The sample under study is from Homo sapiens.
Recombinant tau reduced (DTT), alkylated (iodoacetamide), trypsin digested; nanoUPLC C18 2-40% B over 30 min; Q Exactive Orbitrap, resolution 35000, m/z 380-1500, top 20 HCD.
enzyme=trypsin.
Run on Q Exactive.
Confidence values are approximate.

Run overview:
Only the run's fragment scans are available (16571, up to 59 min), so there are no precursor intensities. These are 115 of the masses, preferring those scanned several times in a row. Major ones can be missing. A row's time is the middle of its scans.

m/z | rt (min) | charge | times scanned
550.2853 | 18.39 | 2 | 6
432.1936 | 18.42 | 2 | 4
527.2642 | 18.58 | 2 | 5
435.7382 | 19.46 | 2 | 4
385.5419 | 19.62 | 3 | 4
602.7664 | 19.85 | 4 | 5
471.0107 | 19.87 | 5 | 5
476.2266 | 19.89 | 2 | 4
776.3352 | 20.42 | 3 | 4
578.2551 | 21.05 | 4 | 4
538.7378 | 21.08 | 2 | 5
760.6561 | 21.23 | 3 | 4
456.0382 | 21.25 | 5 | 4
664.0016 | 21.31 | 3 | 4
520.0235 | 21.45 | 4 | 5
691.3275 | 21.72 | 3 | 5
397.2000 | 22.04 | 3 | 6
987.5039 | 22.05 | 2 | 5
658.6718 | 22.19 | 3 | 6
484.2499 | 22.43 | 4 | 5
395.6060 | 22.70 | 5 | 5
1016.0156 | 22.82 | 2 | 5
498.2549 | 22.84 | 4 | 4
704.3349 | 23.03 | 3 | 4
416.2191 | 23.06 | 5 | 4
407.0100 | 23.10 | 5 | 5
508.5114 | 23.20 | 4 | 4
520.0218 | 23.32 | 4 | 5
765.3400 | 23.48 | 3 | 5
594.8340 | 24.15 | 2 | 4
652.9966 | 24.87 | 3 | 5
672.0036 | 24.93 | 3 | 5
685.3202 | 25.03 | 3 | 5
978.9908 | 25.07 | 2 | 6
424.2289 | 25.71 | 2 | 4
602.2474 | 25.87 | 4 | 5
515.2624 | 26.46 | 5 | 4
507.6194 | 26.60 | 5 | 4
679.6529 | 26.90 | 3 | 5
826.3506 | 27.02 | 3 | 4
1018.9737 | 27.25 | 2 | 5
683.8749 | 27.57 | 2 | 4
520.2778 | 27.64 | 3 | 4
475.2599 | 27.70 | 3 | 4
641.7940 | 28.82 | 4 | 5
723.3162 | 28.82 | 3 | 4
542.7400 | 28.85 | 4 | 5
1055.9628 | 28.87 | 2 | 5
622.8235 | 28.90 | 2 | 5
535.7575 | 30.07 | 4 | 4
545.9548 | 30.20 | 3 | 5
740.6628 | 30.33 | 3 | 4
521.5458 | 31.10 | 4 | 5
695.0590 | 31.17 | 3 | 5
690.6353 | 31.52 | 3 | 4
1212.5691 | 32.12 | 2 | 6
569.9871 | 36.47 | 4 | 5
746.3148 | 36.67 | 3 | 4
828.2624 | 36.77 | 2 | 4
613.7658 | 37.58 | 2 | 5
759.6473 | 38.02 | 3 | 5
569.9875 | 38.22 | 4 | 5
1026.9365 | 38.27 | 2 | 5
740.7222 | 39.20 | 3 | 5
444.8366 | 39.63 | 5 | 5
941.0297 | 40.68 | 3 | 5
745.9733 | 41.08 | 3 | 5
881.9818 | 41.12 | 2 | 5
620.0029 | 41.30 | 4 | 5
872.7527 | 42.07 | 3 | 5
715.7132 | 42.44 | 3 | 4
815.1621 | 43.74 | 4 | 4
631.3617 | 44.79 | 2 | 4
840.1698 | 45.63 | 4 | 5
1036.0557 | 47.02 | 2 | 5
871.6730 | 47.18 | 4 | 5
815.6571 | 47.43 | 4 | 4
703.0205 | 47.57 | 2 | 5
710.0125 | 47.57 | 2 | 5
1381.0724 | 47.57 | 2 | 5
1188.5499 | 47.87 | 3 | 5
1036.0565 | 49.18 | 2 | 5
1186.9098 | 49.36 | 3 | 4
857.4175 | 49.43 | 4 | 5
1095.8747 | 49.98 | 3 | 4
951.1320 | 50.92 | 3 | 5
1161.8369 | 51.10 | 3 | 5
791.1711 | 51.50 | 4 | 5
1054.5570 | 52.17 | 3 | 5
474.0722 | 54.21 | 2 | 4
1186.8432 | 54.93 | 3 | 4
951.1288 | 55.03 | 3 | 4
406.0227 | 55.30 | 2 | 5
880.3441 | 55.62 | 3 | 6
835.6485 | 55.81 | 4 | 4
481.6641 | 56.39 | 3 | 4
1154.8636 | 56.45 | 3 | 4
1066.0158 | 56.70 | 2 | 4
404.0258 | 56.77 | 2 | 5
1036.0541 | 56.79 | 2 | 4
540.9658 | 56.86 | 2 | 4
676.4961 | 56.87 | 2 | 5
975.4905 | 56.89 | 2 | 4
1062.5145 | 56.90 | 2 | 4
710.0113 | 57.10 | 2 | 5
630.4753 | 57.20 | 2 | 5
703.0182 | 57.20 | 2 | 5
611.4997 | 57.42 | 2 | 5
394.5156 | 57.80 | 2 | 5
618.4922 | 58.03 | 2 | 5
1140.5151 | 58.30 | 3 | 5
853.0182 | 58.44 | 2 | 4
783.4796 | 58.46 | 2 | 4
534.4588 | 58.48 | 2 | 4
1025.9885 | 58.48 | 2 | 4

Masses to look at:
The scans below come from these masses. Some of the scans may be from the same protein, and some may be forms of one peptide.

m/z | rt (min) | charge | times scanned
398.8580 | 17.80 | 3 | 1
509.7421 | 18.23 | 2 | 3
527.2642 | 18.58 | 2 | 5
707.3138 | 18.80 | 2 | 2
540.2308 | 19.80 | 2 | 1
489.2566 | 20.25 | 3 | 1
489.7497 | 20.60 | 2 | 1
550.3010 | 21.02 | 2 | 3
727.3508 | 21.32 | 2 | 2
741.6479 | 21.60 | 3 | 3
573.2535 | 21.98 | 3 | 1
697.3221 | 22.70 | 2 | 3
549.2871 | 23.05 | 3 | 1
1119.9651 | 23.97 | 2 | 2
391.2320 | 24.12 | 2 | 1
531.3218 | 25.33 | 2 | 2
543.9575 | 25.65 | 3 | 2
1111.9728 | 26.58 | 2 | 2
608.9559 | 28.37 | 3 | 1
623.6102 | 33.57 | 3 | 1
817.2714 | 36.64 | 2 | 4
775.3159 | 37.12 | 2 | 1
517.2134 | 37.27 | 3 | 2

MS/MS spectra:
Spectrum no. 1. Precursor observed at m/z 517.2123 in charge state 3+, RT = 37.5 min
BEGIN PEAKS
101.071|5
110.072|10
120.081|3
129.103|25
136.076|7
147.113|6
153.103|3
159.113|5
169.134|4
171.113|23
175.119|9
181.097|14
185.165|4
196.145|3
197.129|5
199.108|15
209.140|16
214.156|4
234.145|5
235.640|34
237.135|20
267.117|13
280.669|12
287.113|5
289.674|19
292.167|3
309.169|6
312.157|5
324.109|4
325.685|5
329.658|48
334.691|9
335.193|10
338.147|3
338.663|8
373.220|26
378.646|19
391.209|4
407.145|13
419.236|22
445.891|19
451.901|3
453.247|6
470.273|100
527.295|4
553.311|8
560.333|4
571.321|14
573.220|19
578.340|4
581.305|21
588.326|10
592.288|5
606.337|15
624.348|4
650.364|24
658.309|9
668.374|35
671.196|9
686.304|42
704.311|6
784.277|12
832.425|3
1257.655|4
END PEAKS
Candidate: S[Phospho]RT[Phospho]PS[Phospho]LPTPPTR
Conf.: highly likely
Protein: Microtubule-associated protein tau (MAPT, P10636)
Labelled peaks:
175.119 y_1
235.640 y_4 2+
324.109 b_2
325.685 y_6-H2O 2+
334.691 y_6 2+
373.220 y_3
407.145 b_3-H3PO4
453.247 y_4-NH3
470.273 y_4
553.311 y_5-H2O
571.321 y_5
650.364 y_6-H2O
668.374 y_6
671.196 b_5-H3PO4
784.277 b_6-H3PO4

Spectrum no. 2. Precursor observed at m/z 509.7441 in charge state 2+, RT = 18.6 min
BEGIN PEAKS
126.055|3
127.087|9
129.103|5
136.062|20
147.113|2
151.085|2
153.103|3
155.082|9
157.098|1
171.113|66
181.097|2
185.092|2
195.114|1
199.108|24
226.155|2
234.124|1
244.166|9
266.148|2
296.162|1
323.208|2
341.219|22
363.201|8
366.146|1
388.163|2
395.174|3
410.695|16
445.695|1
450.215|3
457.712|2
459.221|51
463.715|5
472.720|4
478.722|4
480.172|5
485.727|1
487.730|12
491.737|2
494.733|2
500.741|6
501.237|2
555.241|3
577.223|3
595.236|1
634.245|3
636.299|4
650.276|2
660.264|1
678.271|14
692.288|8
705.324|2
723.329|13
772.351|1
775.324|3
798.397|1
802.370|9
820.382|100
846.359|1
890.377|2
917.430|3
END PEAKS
Candidate: TPPSSGEPPK, carrying a sodium ion in place of a proton (+21.982 Da) at an undetermined site
Conf.: highly likely
Protein: Microtubule-associated protein tau (MAPT, P10636)
Labelled peaks:
129.103 y_1-H2O
147.113 y_1
157.098 internal-PS-CO
171.113 a_2
181.097 b_2-H2O
185.092 internal-PS
195.114 internal-PP
199.108 b_2
226.155 y_2-H2O
244.166 y_2
296.162 b_3
323.208 y_3-H2O
341.219 y_3
410.695 y_8 2+
450.215 y_9-H2O 2+
459.221 y_9 2+
480.172 internal-PSSGE[Cation:Na]
500.741 precursor-H2O 2+
501.237 precursor-NH3 2+
577.223 internal-PPSSGE[Cation:Na]
636.299 y_6
650.276 a_7
660.264 b_7-H2O
678.271 b_7
705.324 y_7-H2O
723.329 y_7
775.324 b_8
802.370 y_8-H2O
820.382 y_8
917.430 y_9

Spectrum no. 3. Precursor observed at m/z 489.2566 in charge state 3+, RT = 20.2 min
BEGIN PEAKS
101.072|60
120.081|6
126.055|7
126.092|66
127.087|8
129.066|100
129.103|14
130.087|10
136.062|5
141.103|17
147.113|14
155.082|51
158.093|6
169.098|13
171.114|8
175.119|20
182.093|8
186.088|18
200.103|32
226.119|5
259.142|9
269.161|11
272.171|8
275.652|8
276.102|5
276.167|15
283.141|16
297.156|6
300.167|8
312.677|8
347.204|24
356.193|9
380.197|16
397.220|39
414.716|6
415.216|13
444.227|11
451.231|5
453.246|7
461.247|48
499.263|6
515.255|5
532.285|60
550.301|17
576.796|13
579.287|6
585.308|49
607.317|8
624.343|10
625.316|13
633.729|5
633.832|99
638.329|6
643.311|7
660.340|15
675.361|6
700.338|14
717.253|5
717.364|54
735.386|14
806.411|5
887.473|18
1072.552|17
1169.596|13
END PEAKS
Candidate: GAAPPGQK[Acetyl]GQANATR
Conf.: highly likely
Protein: Microtubule-associated protein tau (MAPT, P10636)
Labelled peaks:
101.072 a_2
126.092 immonium K(ac)-NH3
127.087 internal-PG-CO
129.066 b_2
141.103 internal-AP-CO
155.082 internal-PG
158.093 y_1-NH3
169.098 internal-AP
175.119 y_1
182.093 b_3-H2O
186.088 internal-GQ
200.103 b_3
259.142 y_2-NH3
269.161 a_4
276.167 y_2
283.141 internal-PGQ
297.156 b_4
347.204 y_3
356.193 internal-GQK[Acetyl]
380.197 internal-PPGQ
451.231 b_6
453.246 internal-PGQK[Acetyl]
461.247 y_4
499.263 y_9-H2O 2+
515.255 y_5-NH3
532.285 y_5
550.301 internal-PPGQK[Acetyl]
576.796 y_11-NH3 2+
579.287 b_7
585.308 y_11 2+
607.317 internal-PPGQK[Acetyl]G
625.316 y_12-NH3 2+
633.832 y_12 2+
638.329 internal-PGQK[Acetyl]GQ
643.311 y_6-NH3
660.340 y_6
700.338 y_7-NH3
717.364 y_7
806.411 b_9
887.473 y_8
1072.552 y_10
1169.596 y_11

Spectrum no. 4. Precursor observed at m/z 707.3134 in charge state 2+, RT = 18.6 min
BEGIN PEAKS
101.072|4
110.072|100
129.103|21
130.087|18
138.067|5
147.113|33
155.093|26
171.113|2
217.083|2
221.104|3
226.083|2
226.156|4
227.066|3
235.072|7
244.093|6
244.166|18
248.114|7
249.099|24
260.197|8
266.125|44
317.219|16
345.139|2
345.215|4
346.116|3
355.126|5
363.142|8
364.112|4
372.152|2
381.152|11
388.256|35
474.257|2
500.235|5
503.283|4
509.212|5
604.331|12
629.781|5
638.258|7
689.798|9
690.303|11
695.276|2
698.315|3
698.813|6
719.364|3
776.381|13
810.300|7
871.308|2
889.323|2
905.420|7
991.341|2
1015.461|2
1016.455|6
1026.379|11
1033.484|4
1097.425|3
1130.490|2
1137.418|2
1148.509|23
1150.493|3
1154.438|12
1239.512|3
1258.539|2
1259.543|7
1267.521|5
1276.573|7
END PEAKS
Candidate: HQDQEGDTDAGLK
Conf.: almost certain
Protein: Microtubule-associated protein tau (MAPT, P10636)
Labelled peaks:
101.072 immonium Q
110.072 immonium H
129.103 y_1-H2O
130.087 y_1-NH3
147.113 y_1
171.113 internal-GL
217.083 internal-DT
244.093 internal-QD
248.114 b_2-H2O
249.099 b_2-NH3
260.197 y_2
266.125 b_2
317.219 y_3
345.139 internal-TDAG
363.142 b_3-H2O
372.152 internal-QDQ
381.152 b_3
388.256 y_4
503.283 y_5
509.212 b_4
604.331 y_6
629.781 y_12-H2O 2+
638.258 b_5
695.276 b_6
698.315 precursor-H2O 2+
719.364 y_7
776.381 y_8
810.300 b_7
905.420 y_9
1016.455 y_10-NH3
1026.379 b_9
1033.484 y_10
1097.425 b_10
1130.490 y_11-H2O
1137.418 b_11-NH3
1148.509 y_11
1154.438 b_11
1259.543 y_12-NH3
1267.521 b_12
1276.573 y_12

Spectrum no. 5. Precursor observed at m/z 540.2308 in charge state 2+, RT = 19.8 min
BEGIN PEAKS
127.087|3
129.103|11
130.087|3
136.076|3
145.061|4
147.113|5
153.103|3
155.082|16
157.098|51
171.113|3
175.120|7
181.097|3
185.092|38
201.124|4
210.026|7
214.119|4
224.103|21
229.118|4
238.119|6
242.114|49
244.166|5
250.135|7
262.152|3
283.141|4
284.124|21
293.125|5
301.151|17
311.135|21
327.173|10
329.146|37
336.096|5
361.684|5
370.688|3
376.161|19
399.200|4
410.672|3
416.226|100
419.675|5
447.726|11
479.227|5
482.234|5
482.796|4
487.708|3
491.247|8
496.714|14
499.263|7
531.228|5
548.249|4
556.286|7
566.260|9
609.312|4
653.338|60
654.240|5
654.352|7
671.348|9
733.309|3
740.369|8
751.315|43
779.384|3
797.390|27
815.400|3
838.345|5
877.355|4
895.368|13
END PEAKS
Candidate: SPGSPGT[Phospho]PGSR
Conf.: almost certain
Protein: Microtubule-associated protein tau (MAPT, P10636)
Labelled peaks:
127.087 internal-PG-CO
145.061 internal-GS
155.082 internal-PG
157.098 a_2
175.120 y_1
185.092 b_2
214.119 a_3
224.103 b_3-H2O
242.114 b_3
250.135 y_5-H3PO4 2+
262.152 y_2
301.151 a_4
311.135 b_4-H2O
327.173 y_7-H3PO4 2+
329.146 b_4
336.096 internal-PGT[Phospho]
370.688 y_8-H3PO4 2+
376.161 y_7 2+
399.200 y_4-NH3
410.672 y_8-H2O 2+
416.226 y_4
419.675 y_8 2+
447.726 y_10-H3PO4 2+
487.708 y_10-H2O 2+
496.714 y_10 2+
499.263 y_5-H3PO4
531.228 precursor-H2O 2+
556.286 y_6-H3PO4
566.260 b_7-H3PO4
653.338 y_7-H3PO4
733.309 y_7-H2O
740.369 y_8-H3PO4
751.315 y_7
797.390 y_9-H3PO4
838.345 y_8
877.355 y_9-H2O
895.368 y_9

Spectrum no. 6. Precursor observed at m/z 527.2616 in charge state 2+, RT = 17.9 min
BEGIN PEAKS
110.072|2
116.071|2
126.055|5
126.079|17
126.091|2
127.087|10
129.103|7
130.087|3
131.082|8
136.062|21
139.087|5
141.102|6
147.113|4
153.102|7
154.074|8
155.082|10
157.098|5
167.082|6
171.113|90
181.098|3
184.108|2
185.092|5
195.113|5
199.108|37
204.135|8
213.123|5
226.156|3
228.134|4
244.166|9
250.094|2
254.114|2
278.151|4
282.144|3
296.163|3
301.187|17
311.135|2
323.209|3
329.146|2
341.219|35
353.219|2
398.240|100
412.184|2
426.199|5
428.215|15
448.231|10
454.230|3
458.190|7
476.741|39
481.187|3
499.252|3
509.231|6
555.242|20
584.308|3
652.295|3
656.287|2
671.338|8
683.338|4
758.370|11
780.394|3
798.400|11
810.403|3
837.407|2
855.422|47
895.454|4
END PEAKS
Compared with scan 2, the neutral mass is about 35.04 Da heavier. The peaks in common include scan 2's b_2, b_3, y_1, y_2 and y_3. Shifted by that mass, divided by the ion's charge: that scan's y_6 to 671.338, y_7 to 758.370, y_8 to 855.422, y_8 2+ to 428.215, y_9 2+ to 476.741.
Candidate: TPPSSGE[Carbamidomethyl]PPK
Conf.: more likely than not
Protein: Microtubule-associated protein tau (MAPT, P10636), if the peptide is right
Labelled peaks:
129.103 y_1-H2O
130.087 y_1-NH3
147.113 y_1
157.098 internal-PS-CO
167.082 internal-PS-H2O
171.113 a_2
181.098 b_2-H2O
185.092 internal-PS
195.113 internal-PP
199.108 b_2
226.156 y_2-H2O
244.166 y_2
278.151 b_3-H2O
282.144 internal-PPS
296.163 b_3
323.209 y_3-H2O
329.146 internal-PSSG
341.219 y_3
426.199 internal-PPSSG
428.215 y_8 2+
476.741 y_9 2+
509.231 b_6-H2O
584.308 y_5
671.338 y_6
758.370 y_7
837.407 y_8-H2O
855.422 y_8

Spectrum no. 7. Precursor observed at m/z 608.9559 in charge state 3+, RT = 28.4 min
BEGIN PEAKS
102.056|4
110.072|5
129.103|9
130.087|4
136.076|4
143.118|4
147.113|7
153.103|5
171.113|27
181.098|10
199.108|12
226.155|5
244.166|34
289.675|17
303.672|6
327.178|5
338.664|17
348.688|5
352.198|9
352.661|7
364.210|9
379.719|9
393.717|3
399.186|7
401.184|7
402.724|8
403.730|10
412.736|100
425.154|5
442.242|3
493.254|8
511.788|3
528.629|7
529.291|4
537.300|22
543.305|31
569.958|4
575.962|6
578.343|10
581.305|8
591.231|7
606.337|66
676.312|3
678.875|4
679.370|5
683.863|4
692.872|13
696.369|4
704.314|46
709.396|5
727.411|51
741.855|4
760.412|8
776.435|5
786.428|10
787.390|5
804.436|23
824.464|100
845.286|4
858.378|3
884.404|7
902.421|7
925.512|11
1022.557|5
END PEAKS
Candidate: S[Phospho]RTPS[Phospho]LPTPPTREPK selected as M+1
Conf.: about even
Also possible: SRT[Phospho]PS[Phospho]LPTPPTREPK selected as M+1, about even
Protein: Microtubule-associated protein tau (MAPT, P10636)
Labelled peaks for the leading candidate:
102.056 immonium E
129.103 y_1-H2O
130.087 y_1-NH3
147.113 y_1
171.113 internal-TP-CO
181.098 internal-TP-H2O
199.108 internal-TP
226.155 y_2-H2O
244.166 y_2
327.178 b_3-H3PO4
352.661 b_6-H3PO4 2+
364.210 y_6 2+
401.184 b_7-H3PO4 2+
403.730 y_7-H2O 2+
412.736 y_7 2+
425.154 b_3
511.788 y_9 2+
575.962 precursor-H3PO4 3+
581.305 internal-PPTRE
591.231 b_5-H3PO4
704.314 b_6-H3PO4
709.396 y_6-H2O
727.411 y_6
741.855 b_13-H3PO4 2+
824.464 y_7
902.421 b_8-H3PO4
925.512 y_8
1022.557 y_9

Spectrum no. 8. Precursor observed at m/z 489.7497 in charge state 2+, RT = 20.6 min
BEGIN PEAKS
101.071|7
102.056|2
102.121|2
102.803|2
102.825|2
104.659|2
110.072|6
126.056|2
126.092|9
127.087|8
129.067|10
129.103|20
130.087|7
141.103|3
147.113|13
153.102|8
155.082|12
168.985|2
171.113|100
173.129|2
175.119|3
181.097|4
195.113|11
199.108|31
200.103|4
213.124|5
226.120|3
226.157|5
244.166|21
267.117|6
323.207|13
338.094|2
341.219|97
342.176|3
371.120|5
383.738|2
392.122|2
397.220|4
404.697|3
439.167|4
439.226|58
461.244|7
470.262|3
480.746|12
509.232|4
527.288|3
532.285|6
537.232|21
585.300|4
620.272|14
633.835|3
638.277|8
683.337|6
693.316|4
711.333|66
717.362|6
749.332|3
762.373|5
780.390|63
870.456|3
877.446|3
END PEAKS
Candidate: TPPS[Dehydrated]SGEPPK
Conf.: about even
Also possible: TPPSS[Dehydrated]GEPPK, about even
Protein: Microtubule-associated protein tau (MAPT, P10636)
Labelled peaks for the leading candidate:
102.056 immonium E
129.103 y_1-H2O
130.087 y_1-NH3
147.113 y_1
171.113 a_2
181.097 b_2-H2O
195.113 internal-PP
199.108 b_2
226.157 y_2-H2O
244.166 y_2
323.207 y_3-H2O
341.219 y_3
342.176 y_7 2+
439.226 y_9 2+
470.262 y_4
480.746 precursor-H2O 2+
509.232 b_6
527.288 y_5
537.232 internal-PPS[Dehydrated]SGE
620.272 b_7-H2O
638.277 b_7
683.337 y_7
762.373 y_8-H2O
780.390 y_8
877.446 y_9

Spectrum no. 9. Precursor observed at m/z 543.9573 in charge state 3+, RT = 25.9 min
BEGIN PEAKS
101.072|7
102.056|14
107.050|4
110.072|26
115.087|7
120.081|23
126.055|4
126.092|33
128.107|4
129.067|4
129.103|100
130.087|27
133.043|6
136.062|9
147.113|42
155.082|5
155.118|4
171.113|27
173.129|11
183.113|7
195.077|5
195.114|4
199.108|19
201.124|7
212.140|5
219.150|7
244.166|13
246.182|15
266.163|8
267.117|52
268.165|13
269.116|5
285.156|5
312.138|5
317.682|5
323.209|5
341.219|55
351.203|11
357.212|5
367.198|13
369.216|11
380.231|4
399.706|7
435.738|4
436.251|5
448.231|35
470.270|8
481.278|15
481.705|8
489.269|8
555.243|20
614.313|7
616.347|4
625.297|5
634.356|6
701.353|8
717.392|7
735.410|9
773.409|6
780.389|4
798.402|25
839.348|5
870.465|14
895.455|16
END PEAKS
Against scan 2, the neutral mass is about 611.38 Da heavier. Recurring here: scan 2's b_2, y_1, y_2 and y_3.
Candidate: TPPAPK[Acetyl]TPPSSGEPPK
Conf.: highly likely
Protein: Microtubule-associated protein tau (MAPT, P10636)
Labelled peaks:
102.056 immonium E
126.092 immonium K(ac)-NH3
129.103 y_1-H2O
130.087 y_1-NH3
147.113 y_1
171.113 y_3 2+
199.108 b_2
244.166 y_2
268.165 a_3
317.682 b_6 2+
323.209 y_3-H2O
341.219 y_3
351.203 internal-PK[Acetyl]T-H2O
367.198 b_4
369.216 internal-PK[Acetyl]T
399.706 y_8 2+
448.231 y_9 2+
555.243 internal-PPSSGE
614.313 y_6
616.347 b_6-H2O
634.356 b_6
701.353 y_7
717.392 b_7-H2O
735.410 b_7
780.389 y_8-H2O
798.402 y_8
895.455 y_9

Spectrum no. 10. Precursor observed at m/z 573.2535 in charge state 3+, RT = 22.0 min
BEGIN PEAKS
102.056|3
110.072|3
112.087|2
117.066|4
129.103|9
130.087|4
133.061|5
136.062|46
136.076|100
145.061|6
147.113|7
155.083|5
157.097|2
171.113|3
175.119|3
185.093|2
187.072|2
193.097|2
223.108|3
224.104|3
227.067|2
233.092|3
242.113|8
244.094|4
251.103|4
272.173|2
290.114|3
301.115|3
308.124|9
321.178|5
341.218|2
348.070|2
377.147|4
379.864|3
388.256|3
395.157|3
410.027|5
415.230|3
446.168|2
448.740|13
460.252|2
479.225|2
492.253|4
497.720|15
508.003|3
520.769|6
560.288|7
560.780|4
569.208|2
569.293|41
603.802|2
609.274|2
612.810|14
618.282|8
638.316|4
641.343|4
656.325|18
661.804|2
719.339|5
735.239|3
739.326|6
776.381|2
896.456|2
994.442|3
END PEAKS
Candidate: SGYSSPGSPGTPGSRS[Phospho]R selected as M+1
Conf.: about even
Also possible: SGYSSPGSPGTPGS[Phospho]RSR selected as M+1, about even
Protein: Microtubule-associated protein tau (MAPT, P10636)
Labelled peaks for the leading candidate:
112.087 immonium R-NH3
117.066 a_2
136.076 immonium Y
145.061 b_2
155.083 internal-PG
157.097 internal-SP-CO
175.119 y_1
185.093 internal-SP
223.108 internal-YS-CO
224.104 internal-SPG-H2O
233.092 internal-YS-H2O
242.113 internal-SPG
251.103 internal-YS
290.114 b_3-H2O
308.124 b_3
321.178 y_6-H3PO4 2+
377.147 b_4-H2O
395.157 b_4
448.740 y_9-H3PO4 2+
492.253 y_10-H3PO4 2+
520.769 y_11-H3PO4 2+
569.293 y_12-H3PO4 2+
609.274 y_12-H2O 2+
612.810 y_13-H3PO4 2+
618.282 y_12 2+
641.343 y_6-H3PO4
656.325 y_14-H3PO4 2+
661.804 y_13 2+
739.326 y_6
994.442 y_9

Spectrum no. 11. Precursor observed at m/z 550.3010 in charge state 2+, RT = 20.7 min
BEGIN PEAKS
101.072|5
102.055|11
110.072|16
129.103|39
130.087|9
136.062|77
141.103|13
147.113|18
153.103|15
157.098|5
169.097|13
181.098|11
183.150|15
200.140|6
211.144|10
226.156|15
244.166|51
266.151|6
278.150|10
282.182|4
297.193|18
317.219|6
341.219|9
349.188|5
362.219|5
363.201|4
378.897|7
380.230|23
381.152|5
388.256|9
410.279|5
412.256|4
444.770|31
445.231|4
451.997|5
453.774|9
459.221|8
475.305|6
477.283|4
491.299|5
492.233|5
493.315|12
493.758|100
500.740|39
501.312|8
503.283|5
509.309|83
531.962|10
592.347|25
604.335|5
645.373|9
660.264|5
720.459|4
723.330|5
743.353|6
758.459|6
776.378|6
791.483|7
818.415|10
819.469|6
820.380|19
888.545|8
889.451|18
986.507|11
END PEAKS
Candidate: IPAKT[Phospho]PPAPK
Conf.: almost certain
Protein: Microtubule-associated protein tau (MAPT, P10636)
Labelled peaks:
129.103 y_1-H2O
130.087 y_1-NH3
141.103 internal-PA-CO
147.113 y_1
169.097 internal-PA
183.150 a_2
200.140 internal-AK
211.144 b_2
226.156 y_2-H2O
244.166 y_2
266.151 internal-PPA
282.182 b_3
297.193 y_3-H2O
363.201 internal-PPAP
381.152 internal-AKT[Phospho]
410.279 b_4
412.256 y_4
444.770 y_9-H3PO4 2+
445.231 y_8 2+
493.315 b_5-H3PO4
493.758 y_9 2+
501.312 precursor-H3PO4 2+
509.309 y_5
592.347 y_6-H3PO4
758.459 b_8-H3PO4
791.483 y_8-H3PO4
818.415 y_7
889.451 y_8
986.507 y_9

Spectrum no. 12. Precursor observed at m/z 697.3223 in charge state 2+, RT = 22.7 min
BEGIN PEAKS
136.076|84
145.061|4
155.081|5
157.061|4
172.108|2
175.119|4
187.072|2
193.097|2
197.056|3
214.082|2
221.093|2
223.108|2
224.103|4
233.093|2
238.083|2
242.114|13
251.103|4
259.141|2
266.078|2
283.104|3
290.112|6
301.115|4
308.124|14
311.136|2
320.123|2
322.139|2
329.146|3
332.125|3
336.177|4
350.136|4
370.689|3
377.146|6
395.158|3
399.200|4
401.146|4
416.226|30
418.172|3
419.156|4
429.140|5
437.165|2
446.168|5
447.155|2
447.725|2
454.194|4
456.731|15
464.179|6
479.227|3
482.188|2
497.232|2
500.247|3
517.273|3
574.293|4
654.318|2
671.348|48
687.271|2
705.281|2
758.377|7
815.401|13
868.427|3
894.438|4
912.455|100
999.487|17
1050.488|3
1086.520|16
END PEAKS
Candidate: SGYSSPGSPGTPGSR
Conf.: almost certain
Protein: Microtubule-associated protein tau (MAPT, P10636)
Labelled peaks:
136.076 immonium Y
145.061 b_2
155.081 internal-PG
175.119 y_1
193.097 internal-GY-CO
221.093 internal-GY
223.108 internal-YS-CO
224.103 internal-SPG-H2O
233.093 internal-YS-H2O
242.114 internal-SPG
251.103 internal-YS
290.112 b_3-H2O
308.124 b_3
329.146 internal-SSPG
336.177 y_7 2+
370.689 y_8-H2O 2+
377.146 b_4-H2O
395.158 b_4
399.200 y_4-NH3
416.226 y_4
447.725 y_10-H2O 2+
454.194 a_5
456.731 y_10 2+
464.179 b_5-H2O
482.188 b_5
500.247 y_11 2+
517.273 y_5
574.293 y_6
654.318 y_7-NH3
671.348 y_7
705.281 b_8-H2O
758.377 y_8
815.401 y_9
894.438 y_10-H2O
912.455 y_10
999.487 y_11
1086.520 y_12

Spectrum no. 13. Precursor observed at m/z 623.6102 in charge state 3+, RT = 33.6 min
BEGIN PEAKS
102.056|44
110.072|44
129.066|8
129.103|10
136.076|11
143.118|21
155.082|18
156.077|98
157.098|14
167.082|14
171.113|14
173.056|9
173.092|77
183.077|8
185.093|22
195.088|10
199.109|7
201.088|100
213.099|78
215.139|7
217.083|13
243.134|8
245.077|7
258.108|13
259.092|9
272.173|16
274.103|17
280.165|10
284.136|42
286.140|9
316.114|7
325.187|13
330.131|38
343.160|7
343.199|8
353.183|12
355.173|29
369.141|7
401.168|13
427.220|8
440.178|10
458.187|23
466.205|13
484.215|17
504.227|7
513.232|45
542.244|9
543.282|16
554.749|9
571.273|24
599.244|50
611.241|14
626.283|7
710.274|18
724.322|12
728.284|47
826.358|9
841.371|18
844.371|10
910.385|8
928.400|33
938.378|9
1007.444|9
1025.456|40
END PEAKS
Candidate: AEEAGIGDTPSLEDEAAGH
Conf.: almost certain
Protein: Microtubule-associated protein tau (MAPT, P10636)
Labelled peaks:
102.056 immonium E
110.072 immonium H
129.066 internal-AG
143.118 internal-GI-CO
156.077 y_1
157.098 internal-PS-CO
167.082 internal-PS-H2O
171.113 internal-GI
173.056 internal-GD
173.092 a_2
183.077 b_2-H2O
185.093 internal-PS
195.088 y_2-H2O
199.109 internal-TP
201.088 b_2
213.099 y_2
215.139 internal-LE-CO
217.083 internal-DT
243.134 internal-LE
245.077 internal-ED
258.108 internal-EAG
259.092 internal-EE
274.103 internal-GDT
284.136 y_3
286.140 internal-IGD
316.114 internal-DEA
330.131 b_3
343.160 internal-GIGD
355.173 y_4
401.168 b_4
427.220 internal-PSLE
440.178 b_5-H2O
458.187 b_5
466.205 y_5-H2O
484.215 y_5
504.227 y_10-H2O 2+
513.232 y_10 2+
542.244 internal-PSLED
543.282 a_6
554.749 y_11-H2O 2+
571.273 b_6
599.244 y_6
710.274 y_7-H2O
728.284 y_7
826.358 b_9-H2O
841.371 y_8
844.371 b_9
910.385 y_9-H2O
928.400 y_9
1007.444 y_10-H2O
1025.456 y_10

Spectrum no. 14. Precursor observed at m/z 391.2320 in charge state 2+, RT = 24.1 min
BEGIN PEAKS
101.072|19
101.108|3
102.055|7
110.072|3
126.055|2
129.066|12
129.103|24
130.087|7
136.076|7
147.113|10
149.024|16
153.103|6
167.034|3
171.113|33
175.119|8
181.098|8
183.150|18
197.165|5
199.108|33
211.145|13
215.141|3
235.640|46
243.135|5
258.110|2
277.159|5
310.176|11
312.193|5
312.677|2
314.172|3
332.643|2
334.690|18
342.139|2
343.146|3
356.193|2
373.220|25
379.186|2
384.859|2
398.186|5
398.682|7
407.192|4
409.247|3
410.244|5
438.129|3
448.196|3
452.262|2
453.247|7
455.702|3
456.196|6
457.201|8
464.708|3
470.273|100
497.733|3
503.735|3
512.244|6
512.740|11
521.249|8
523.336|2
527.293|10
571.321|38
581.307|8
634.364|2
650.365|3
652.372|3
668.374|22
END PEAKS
Relative to scan 1, the neutral mass is about 768.17 Da lighter. Shared peaks include scan 1's y_1, y_3, y_4, y_4 2+, y_5, y_6 and y_6 2+.
Candidate: LPTPPTR
Conf.: almost certain
Protein: Microtubule-associated protein tau (MAPT, P10636)
Labelled peaks:
171.113 internal-PT-CO
175.119 y_1
181.098 internal-PT-H2O
183.150 a_2
199.108 internal-PT
211.145 b_2
235.640 y_4 2+
277.159 y_5-H2O 2+
312.193 b_3
334.690 y_6 2+
356.193 y_3-NH3
373.220 y_3
409.247 b_4
452.262 y_4-H2O
453.247 y_4-NH3
470.273 y_4
571.321 y_5
650.365 y_6-H2O
668.374 y_6

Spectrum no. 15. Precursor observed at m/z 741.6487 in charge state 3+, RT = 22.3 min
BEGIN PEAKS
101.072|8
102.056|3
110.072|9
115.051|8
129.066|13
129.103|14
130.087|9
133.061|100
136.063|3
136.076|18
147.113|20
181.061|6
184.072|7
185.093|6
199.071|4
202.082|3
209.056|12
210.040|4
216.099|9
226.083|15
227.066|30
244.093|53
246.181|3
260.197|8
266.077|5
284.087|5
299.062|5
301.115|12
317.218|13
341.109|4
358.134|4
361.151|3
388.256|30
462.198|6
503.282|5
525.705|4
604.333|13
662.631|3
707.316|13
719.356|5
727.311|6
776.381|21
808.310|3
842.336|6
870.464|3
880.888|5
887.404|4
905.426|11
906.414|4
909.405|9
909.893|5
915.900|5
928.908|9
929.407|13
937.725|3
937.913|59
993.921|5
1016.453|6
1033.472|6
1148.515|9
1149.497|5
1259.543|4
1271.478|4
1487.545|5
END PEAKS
Against scan 4, this peptide measures about 809.31 Da heavier. The peaks in common include that scan's y_4, y_5, y_6, y_7, y_8, y_9, y_10 and y_11.
Candidate: DQGGYTM[Carbamidomethyl]HQDQEGDTDAGLK
Conf.: about even
Protein: Microtubule-associated protein tau (MAPT, P10636), if the peptide is right
Labelled peaks:
101.072 immonium Q
102.056 immonium E
110.072 immonium H
115.051 internal-GG
129.066 internal-AG
129.103 y_1-H2O
130.087 y_1-NH3
136.076 immonium Y
147.113 y_1
216.099 a_2
226.083 b_2-H2O
227.066 b_2-NH3
244.093 b_2
260.197 y_2
284.087 b_3-NH3
301.115 b_3
317.218 y_3
341.109 b_4-NH3
358.134 b_4
388.256 y_4
503.282 y_5
604.333 y_6
707.316 y_13 2+
719.356 y_7
776.381 y_8
887.404 y_9-H2O
905.426 y_9
1016.453 y_10-NH3
1033.472 y_10
1148.515 y_11
1259.543 y_12-NH3
1487.545 b_13-NH3

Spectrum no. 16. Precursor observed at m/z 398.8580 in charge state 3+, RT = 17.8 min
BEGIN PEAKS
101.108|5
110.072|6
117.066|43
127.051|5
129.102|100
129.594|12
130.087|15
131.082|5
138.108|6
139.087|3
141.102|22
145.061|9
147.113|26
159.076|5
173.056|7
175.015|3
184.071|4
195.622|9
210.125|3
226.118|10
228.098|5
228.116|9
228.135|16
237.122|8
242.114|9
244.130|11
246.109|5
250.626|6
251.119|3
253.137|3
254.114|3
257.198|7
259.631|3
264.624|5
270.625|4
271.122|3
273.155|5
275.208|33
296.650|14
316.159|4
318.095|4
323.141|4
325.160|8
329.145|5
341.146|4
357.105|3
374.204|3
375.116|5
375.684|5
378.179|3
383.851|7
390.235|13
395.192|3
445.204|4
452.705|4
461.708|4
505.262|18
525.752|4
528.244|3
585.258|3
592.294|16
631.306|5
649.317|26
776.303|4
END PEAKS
Candidate: [Carbamidomethyl]-SKDGTGSDDKK
Conf.: highly likely
Protein: Microtubule-associated protein tau (MAPT, P10636)
Labelled peaks:
101.108 immonium K
117.066 a_1
129.102 y_1-H2O
129.594 y_2-NH3 2+
130.087 y_1-NH3
131.082 internal-GT-CO
138.108 y_2 2+
145.061 b_1
147.113 y_1
159.076 internal-GT
173.056 internal-DG
195.622 y_3 2+
228.098 internal-TGS-H2O
244.130 y_4-H2O 2+
246.109 internal-TGS
253.137 y_4 2+
257.198 y_2-H2O
264.624 b_5-H2O 2+
273.155 b_2
275.208 y_2
296.650 y_5 2+
316.159 y_6-H2O 2+
318.095 internal-SDD
325.160 y_6 2+
375.116 internal-GSDD
375.684 y_7 2+
390.235 y_3
395.192 y_8-H2O 2+
445.204 b_4
452.705 y_9-H2O 2+
461.708 y_9 2+
505.262 y_4
525.752 y_10 2+
528.244 b_5-H2O
585.258 b_6-H2O
592.294 y_5
631.306 y_6-H2O
649.317 y_6

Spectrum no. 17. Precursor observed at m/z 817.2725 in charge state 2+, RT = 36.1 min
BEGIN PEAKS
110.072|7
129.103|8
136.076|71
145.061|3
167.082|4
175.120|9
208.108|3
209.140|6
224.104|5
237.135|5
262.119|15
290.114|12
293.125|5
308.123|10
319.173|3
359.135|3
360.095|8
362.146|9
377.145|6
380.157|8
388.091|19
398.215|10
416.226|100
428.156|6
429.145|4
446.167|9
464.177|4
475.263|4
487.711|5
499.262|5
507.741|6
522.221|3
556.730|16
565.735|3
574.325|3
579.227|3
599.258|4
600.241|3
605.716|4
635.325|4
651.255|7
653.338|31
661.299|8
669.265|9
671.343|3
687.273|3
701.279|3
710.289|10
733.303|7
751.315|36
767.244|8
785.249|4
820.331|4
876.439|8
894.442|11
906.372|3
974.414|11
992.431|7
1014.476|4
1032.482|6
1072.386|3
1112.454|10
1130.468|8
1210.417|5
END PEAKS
Candidate: SGYSS[Phospho]PGS[Phospho]PGT[Phospho]PGSR
Conf.: about even
Also possible: SGYS[Phospho]SPGS[Phospho]PGT[Phospho]PGSR, about even; S[Phospho]GYSSPGS[Phospho]PGT[Phospho]PGSR, less likely
Protein: Microtubule-associated protein tau (MAPT, P10636)
Labelled peaks for the leading candidate:
136.076 immonium Y
145.061 b_2
175.120 y_1
290.114 b_3-H2O
308.123 b_3
319.173 y_3
377.145 b_4-H2O
398.215 y_4-H2O
416.226 y_4
464.177 b_5-H3PO4
487.711 y_10-H3PO4 2+
499.262 y_5-H3PO4
579.227 y_5-H2O
653.338 y_7-H3PO4
733.303 y_7-H2O
751.315 y_7
785.249 b_8-H3PO4
820.331 y_8-H3PO4
974.414 y_10-H3PO4
1072.386 y_10

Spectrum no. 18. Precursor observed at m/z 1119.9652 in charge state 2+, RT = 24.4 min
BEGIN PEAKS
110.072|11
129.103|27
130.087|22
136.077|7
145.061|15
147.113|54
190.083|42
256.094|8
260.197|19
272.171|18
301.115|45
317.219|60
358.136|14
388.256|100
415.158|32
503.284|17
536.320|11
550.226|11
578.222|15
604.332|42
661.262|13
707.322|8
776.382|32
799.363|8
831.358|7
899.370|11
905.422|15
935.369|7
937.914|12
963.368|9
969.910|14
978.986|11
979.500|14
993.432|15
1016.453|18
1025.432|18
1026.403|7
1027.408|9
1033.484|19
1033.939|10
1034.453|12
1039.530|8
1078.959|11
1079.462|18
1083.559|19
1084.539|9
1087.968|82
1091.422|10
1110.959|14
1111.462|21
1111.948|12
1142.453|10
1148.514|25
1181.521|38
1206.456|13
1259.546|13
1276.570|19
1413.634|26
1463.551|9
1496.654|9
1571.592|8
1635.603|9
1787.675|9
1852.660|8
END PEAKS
Relative to scan 4, this peptide measures about 825.30 Da heavier. The peaks in common include scan 4's y_4, y_5, y_6, y_8, y_9, y_10, y_11 and y_12. Shifted by that mass: scan 4's b_2 to 1091.422 (b_9 here), b_3 to 1206.456 (b_10 here), b_5 to 1463.551 (b_12 here), b_7 to 1635.603 (b_14 here).
Candidate: [Carbamidomethyl]-DQGGYTM[Oxidation]HQDQEGDTDAGLK
Conf.: more likely than not
Also possible: D[Carbamidomethyl]QGGYTM[Oxidation]HQDQEGDTDAGLK, less likely
Protein: Microtubule-associated protein tau (MAPT, P10636)
Labelled peaks for the leading candidate:
110.072 immonium H
129.103 y_1-H2O
130.087 y_1-NH3
136.077 immonium Y
145.061 a_1
147.113 y_1
260.197 y_2
301.115 b_2
317.219 y_3
358.136 b_3
388.256 y_4
415.158 b_4
503.284 y_5
550.226 a_5
578.222 b_5
604.332 y_6
661.262 b_6-H2O
707.322 y_13 2+
776.382 y_8
799.363 y_15-CH4SO 2+
831.358 y_15 2+
899.370 b_8-CH4SO
905.422 y_9
935.369 a_8
937.914 y_18-CH4SO 2+
963.368 b_8
969.910 y_18 2+
1016.453 y_10-NH3
1025.432 y_19-NH3 2+
1033.484 y_10
1033.939 y_19 2+
1087.968 precursor-CH4SO 2+
1091.422 b_9
1110.959 precursor-H2O 2+
1111.462 precursor-NH3 2+
1142.453 b_10-CH4SO
1148.514 y_11
1206.456 b_10
1259.546 y_12-NH3
1276.570 y_12
1413.634 y_13
1463.551 b_12
1635.603 b_14
1787.675 b_16-CH4SO

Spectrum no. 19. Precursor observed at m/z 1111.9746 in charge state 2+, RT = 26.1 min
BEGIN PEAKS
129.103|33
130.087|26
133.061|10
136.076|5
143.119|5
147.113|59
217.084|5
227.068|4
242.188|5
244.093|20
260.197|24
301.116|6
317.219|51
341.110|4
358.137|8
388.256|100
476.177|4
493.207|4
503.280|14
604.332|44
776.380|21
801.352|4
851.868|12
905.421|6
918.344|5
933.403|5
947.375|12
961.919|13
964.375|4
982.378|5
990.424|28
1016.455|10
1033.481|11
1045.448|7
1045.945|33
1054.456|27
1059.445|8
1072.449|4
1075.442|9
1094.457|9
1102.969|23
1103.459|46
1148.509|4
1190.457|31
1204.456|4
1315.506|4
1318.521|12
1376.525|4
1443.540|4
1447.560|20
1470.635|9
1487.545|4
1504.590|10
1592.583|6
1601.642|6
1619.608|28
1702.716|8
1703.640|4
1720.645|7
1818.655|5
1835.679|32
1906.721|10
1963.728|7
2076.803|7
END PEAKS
Relative to scan 4, this peptide measures about 809.32 Da heavier. Recurring here: that scan's y_3, y_4, y_5, y_6, y_8, y_9, y_10 and y_11. Moved by the same mass: that scan's b_3 to 1190.457 (b_10 here), b_4 to 1318.521 (b_11 here), b_5 to 1447.560 (b_12 here), b_6 to 1504.590 (b_13 here), b_7 to 1619.608 (b_14 here).
Candidate: DQGGYTMH[Carbamidomethyl]QDQEGDTDAGLK
Conf.: about even
Also possible: DQGGYTM[Carbamidomethyl]HQDQEGDTDAGLK, less likely
Protein: Microtubule-associated protein tau (MAPT, P10636)
Labelled peaks for the leading candidate:
129.103 y_1-H2O
130.087 y_1-NH3
136.076 immonium Y
147.113 y_1
217.084 internal-DT
227.068 b_2-NH3
242.188 y_2-H2O
244.093 b_2
260.197 y_2
301.116 b_3
317.219 y_3
341.110 b_4-NH3
358.137 b_4
388.256 y_4
503.280 y_5
604.332 y_6
776.380 y_8
801.352 y_14 2+
851.868 y_15 2+
905.421 y_9
918.344 b_16 2+
933.403 y_16 2+
947.375 b_8
961.919 y_17 2+
982.378 b_18 2+
990.424 y_18 2+
1016.455 y_10-NH3
1033.481 y_10
1045.448 y_19-H2O 2+
1045.945 y_19-NH3 2+
1054.456 y_19 2+
1102.969 precursor-H2O 2+
1103.459 precursor-NH3 2+
1148.509 y_11
1190.457 b_10
1318.521 b_11
1447.560 b_12
1470.635 y_13
1487.545 b_13-NH3
1504.590 b_13
1619.608 b_14
1703.640 b_15-NH3
1720.645 b_15
1818.655 b_16-NH3
1835.679 b_16
1906.721 b_17
1963.728 b_18
2076.803 b_19

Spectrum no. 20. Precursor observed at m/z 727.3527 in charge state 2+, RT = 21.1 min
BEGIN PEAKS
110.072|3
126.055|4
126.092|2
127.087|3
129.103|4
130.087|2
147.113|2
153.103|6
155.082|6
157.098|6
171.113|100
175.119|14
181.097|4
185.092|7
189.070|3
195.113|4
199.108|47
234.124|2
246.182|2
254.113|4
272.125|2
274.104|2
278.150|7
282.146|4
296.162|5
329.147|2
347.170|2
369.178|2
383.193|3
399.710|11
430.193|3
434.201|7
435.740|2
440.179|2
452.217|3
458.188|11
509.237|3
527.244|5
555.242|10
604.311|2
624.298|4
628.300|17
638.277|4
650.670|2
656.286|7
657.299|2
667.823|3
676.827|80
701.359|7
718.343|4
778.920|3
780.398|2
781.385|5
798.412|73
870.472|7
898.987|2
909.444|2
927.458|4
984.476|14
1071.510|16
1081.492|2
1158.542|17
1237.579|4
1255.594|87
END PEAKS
Compared with scan 2, this peptide measures about 435.22 Da heavier. Shared peaks include that scan's b_2 and b_3. Moved by the same mass, divided by the ion's charge: that scan's y_6 to 1071.510 (y_10 here), y_7 to 1158.542 (y_11 here), y_8 to 1255.594 (y_12 here), y_8 2+ to 628.300 (y_12 2+ here), y_9 2+ to 676.827 (y_13 2+ here).
Candidate: TPPSSGEPPK[Acetyl]SGDR
Conf.: highly likely
Protein: Microtubule-associated protein tau (MAPT, P10636)
Labelled peaks:
126.092 immonium K(ac)-NH3
157.098 internal-PS-CO
171.113 a_2
175.119 y_1
181.097 b_2-H2O
185.092 internal-PS
195.113 internal-PP
199.108 b_2
254.113 internal-PSS-H2O
272.125 internal-PSS
274.104 internal-SGE
278.150 b_3-H2O
282.146 internal-PPS
296.162 b_3
329.147 internal-PSSG
347.170 y_3
369.178 internal-PPSS
383.193 b_4
399.710 y_7 2+
430.193 internal-K[Acetyl]SGD
434.201 y_4
452.217 b_5-H2O
458.188 internal-PSSGE
509.237 b_6-H2O
527.244 b_6
555.242 internal-PPSSGE
604.311 y_5
624.298 internal-PPK[Acetyl]SGD
628.300 y_12 2+
638.277 b_7-H2O
656.286 b_7
667.823 y_13-H2O 2+
676.827 y_13 2+
701.359 y_6
718.343 precursor-H2O 2+
780.398 y_7-H2O
781.385 y_7-NH3
798.412 y_7
909.444 y_8-H2O
927.458 y_8
984.476 y_9
1071.510 y_10
1158.542 y_11
1237.579 y_12-H2O
1255.594 y_12

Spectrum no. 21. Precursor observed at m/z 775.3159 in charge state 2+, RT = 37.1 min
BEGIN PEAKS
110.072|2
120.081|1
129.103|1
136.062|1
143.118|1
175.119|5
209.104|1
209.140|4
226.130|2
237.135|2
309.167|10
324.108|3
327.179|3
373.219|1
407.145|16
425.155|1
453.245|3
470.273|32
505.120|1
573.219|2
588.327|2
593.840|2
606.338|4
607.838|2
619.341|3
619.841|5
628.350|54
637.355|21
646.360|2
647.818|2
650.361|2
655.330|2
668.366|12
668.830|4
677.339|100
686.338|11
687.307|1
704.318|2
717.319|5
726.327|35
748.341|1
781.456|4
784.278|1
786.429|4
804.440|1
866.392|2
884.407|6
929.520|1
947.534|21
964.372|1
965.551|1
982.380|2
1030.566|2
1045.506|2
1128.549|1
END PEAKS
The same neutral mass as scan 1, in a different charge state and at about the same time. Recurring here: scan 1's b_2, y_1, y_3, y_4 and y_6.
Candidate: S[Phospho]RT[Phospho]PS[Phospho]LPTPPTR
Conf.: more likely than not
Also possible: S[Phospho]RT[Phospho]PSLPT[Phospho]PPTR, less likely
Protein: Microtubule-associated protein tau (MAPT, P10636)
Labelled peaks for the leading candidate:
175.119 y_1
226.130 b_2-H3PO4
324.108 b_2
373.219 y_3
407.145 b_3-H3PO4
453.245 y_4-NH3
470.273 y_4
505.120 b_3
650.361 y_6-H2O
668.366 y_6
726.327 precursor-H3PO4 2+
781.456 y_7
784.278 b_6-H3PO4
947.534 y_9-H3PO4
982.380 b_8-H3PO4
1045.506 y_9
1128.549 y_10-H3PO4

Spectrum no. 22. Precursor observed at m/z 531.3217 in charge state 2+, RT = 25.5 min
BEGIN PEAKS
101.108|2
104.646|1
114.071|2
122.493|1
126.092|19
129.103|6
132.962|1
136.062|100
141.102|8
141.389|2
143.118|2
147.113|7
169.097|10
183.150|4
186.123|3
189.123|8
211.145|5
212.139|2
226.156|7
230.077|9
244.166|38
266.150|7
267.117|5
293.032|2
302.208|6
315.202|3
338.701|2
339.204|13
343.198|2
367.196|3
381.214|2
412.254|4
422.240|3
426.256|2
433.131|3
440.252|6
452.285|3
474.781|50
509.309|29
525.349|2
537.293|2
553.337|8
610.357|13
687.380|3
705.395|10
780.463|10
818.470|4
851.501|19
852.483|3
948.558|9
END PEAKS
Against scan 11, the neutral mass is about 37.96 Da lighter. The peaks in common include that scan's b_2, y_1, y_2, y_4 and y_5. Moved by the same mass, divided by the ion's charge: scan 11's y_7 to 780.463, y_8 to 851.501, y_8 2+ to 426.256, y_9 to 948.558, y_9 2+ to 474.781.
Candidate: IPAK[Acetyl]TPPAPK
Conf.: highly likely
Protein: Microtubule-associated protein tau (MAPT, P10636)
Labelled peaks:
101.108 immonium K
126.092 immonium K(ac)-NH3
129.103 y_1-H2O
141.102 internal-PA-CO
143.118 immonium K(ac)
147.113 y_1
169.097 internal-PA
183.150 a_2
211.145 b_2
226.156 y_2-H2O
244.166 y_2
266.150 internal-PPA
315.202 y_3
339.204 internal-PAK[Acetyl]
343.198 internal-AK[Acetyl]T
367.196 internal-TPPA
412.254 y_4
426.256 y_8 2+
440.252 internal-PAK[Acetyl]T
452.285 b_4
474.781 y_9 2+
509.309 y_5
553.337 b_5
610.357 y_6
780.463 y_7
818.470 b_8
851.501 y_8
948.558 y_9

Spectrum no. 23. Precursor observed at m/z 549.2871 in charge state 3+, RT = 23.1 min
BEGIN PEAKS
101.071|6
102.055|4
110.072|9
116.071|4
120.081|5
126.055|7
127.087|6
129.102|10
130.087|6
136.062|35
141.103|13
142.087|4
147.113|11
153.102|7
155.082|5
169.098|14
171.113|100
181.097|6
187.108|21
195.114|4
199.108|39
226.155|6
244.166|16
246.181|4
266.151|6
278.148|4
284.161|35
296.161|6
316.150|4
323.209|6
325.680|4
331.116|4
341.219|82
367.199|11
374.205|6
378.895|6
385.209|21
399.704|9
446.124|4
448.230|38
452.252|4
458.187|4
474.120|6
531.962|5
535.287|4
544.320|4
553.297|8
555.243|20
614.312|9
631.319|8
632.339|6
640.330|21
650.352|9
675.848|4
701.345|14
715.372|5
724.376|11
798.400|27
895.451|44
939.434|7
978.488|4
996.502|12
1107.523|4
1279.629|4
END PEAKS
Against scan 9, the neutral mass is about 15.99 Da heavier. Shared peaks include that scan's y_3, y_3 2+, y_6, y_7, y_8, y_8 2+, y_9 and y_9 2+. Shifted by that mass, divided by the ion's charge: that scan's b_6 to 650.352, b_6 2+ to 325.680.
Candidate: TPPAPK[Carboxymethyl]TPPSSGEPPK
Conf.: more likely than not
Protein: Microtubule-associated protein tau (MAPT, P10636), if the peptide is right
Labelled peaks:
102.055 immonium E
129.102 y_1-H2O
130.087 y_1-NH3
141.103 internal-PA-CO
147.113 y_1
169.098 internal-PA
171.113 y_3 2+
181.097 b_2-H2O
195.114 internal-PP
199.108 b_2
226.155 y_2-H2O
244.166 y_2
266.151 internal-PPA
278.148 b_3-H2O
284.161 internal-PK[Carboxymethyl]
296.161 b_3
323.209 y_3-H2O
325.680 b_6 2+
341.219 y_3
367.199 b_4
385.209 internal-PK[Carboxymethyl]T
399.704 y_8 2+
448.230 y_9 2+
452.252 y_4-H2O
458.187 internal-PSSGE
553.297 internal-PAPK[Carboxymethyl]T
555.243 internal-PPSSGE
614.312 y_6
631.319 y_12-H2O 2+
632.339 b_6-H2O
640.330 y_12 2+
650.352 b_6
675.848 y_13 2+
701.345 y_7
715.372 y_14-H2O 2+
724.376 y_14 2+
798.400 y_8
895.451 y_9
978.488 y_10-H2O
996.502 y_10

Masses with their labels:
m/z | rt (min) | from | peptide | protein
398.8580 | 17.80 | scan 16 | [Carbamidomethyl]-SKDGTGSDDKK | MAPT
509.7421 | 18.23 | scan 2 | TPPSSGEPPK and a sodium ion in place of a proton (+21.982 Da), position not fixed by the fragments | MAPT
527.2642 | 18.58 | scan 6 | TPPSSGE[Carbamidomethyl]PPK (uncertain) | MAPT, if the peptide is right
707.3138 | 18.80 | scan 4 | HQDQEGDTDAGLK | MAPT
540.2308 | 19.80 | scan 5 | SPGSPGT[Phospho]PGSR | MAPT
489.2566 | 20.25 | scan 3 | GAAPPGQK[Acetyl]GQANATR | MAPT
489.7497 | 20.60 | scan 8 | TPPS[Dehydrated]SGEPPK (site uncertain) | MAPT
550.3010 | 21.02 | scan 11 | IPAKT[Phospho]PPAPK | MAPT
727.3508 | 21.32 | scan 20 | TPPSSGEPPK[Acetyl]SGDR | MAPT
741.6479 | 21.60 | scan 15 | DQGGYTM[Carbamidomethyl]HQDQEGDTDAGLK (uncertain) | MAPT, if the peptide is right
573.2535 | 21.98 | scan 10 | SGYSSPGSPGTPGSRS[Phospho]R selected as M+1 (site uncertain) | MAPT
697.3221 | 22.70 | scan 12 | SGYSSPGSPGTPGSR | MAPT
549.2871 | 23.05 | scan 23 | TPPAPK[Carboxymethyl]TPPSSGEPPK (uncertain) | MAPT, if the peptide is right
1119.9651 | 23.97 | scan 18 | [Carbamidomethyl]-DQGGYTM[Oxidation]HQDQEGDTDAGLK (site uncertain) | MAPT
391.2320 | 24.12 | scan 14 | LPTPPTR | MAPT
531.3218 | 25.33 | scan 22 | IPAK[Acetyl]TPPAPK | MAPT
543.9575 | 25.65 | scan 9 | TPPAPK[Acetyl]TPPSSGEPPK | MAPT
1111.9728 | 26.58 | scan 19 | DQGGYTMH[Carbamidomethyl]QDQEGDTDAGLK (site uncertain) | MAPT
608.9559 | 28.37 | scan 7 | S[Phospho]RTPS[Phospho]LPTPPTREPK selected as M+1 (site uncertain) | MAPT
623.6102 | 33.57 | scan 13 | AEEAGIGDTPSLEDEAAGH | MAPT
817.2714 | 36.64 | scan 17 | SGYSS[Phospho]PGS[Phospho]PGT[Phospho]PGSR (site uncertain) | MAPT
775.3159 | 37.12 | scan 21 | S[Phospho]RT[Phospho]PS[Phospho]LPTPPTR (site uncertain) | MAPT
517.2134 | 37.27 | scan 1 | S[Phospho]RT[Phospho]PS[Phospho]LPTPPTR | MAPT

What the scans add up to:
- Scans 1, 2, 3, 4, 5, 7, 8, 9, 10, 11, 12, 13, 14, 16, 17, 18, 19, 20, 21 and 22: 15 peptides of Microtubule-associated protein tau (MAPT, P10636). These scans cover residues 25-44, 103-121, 382-392 and 473-541 of its 758 residues. Scans 6, 15 and 23 may belong here too.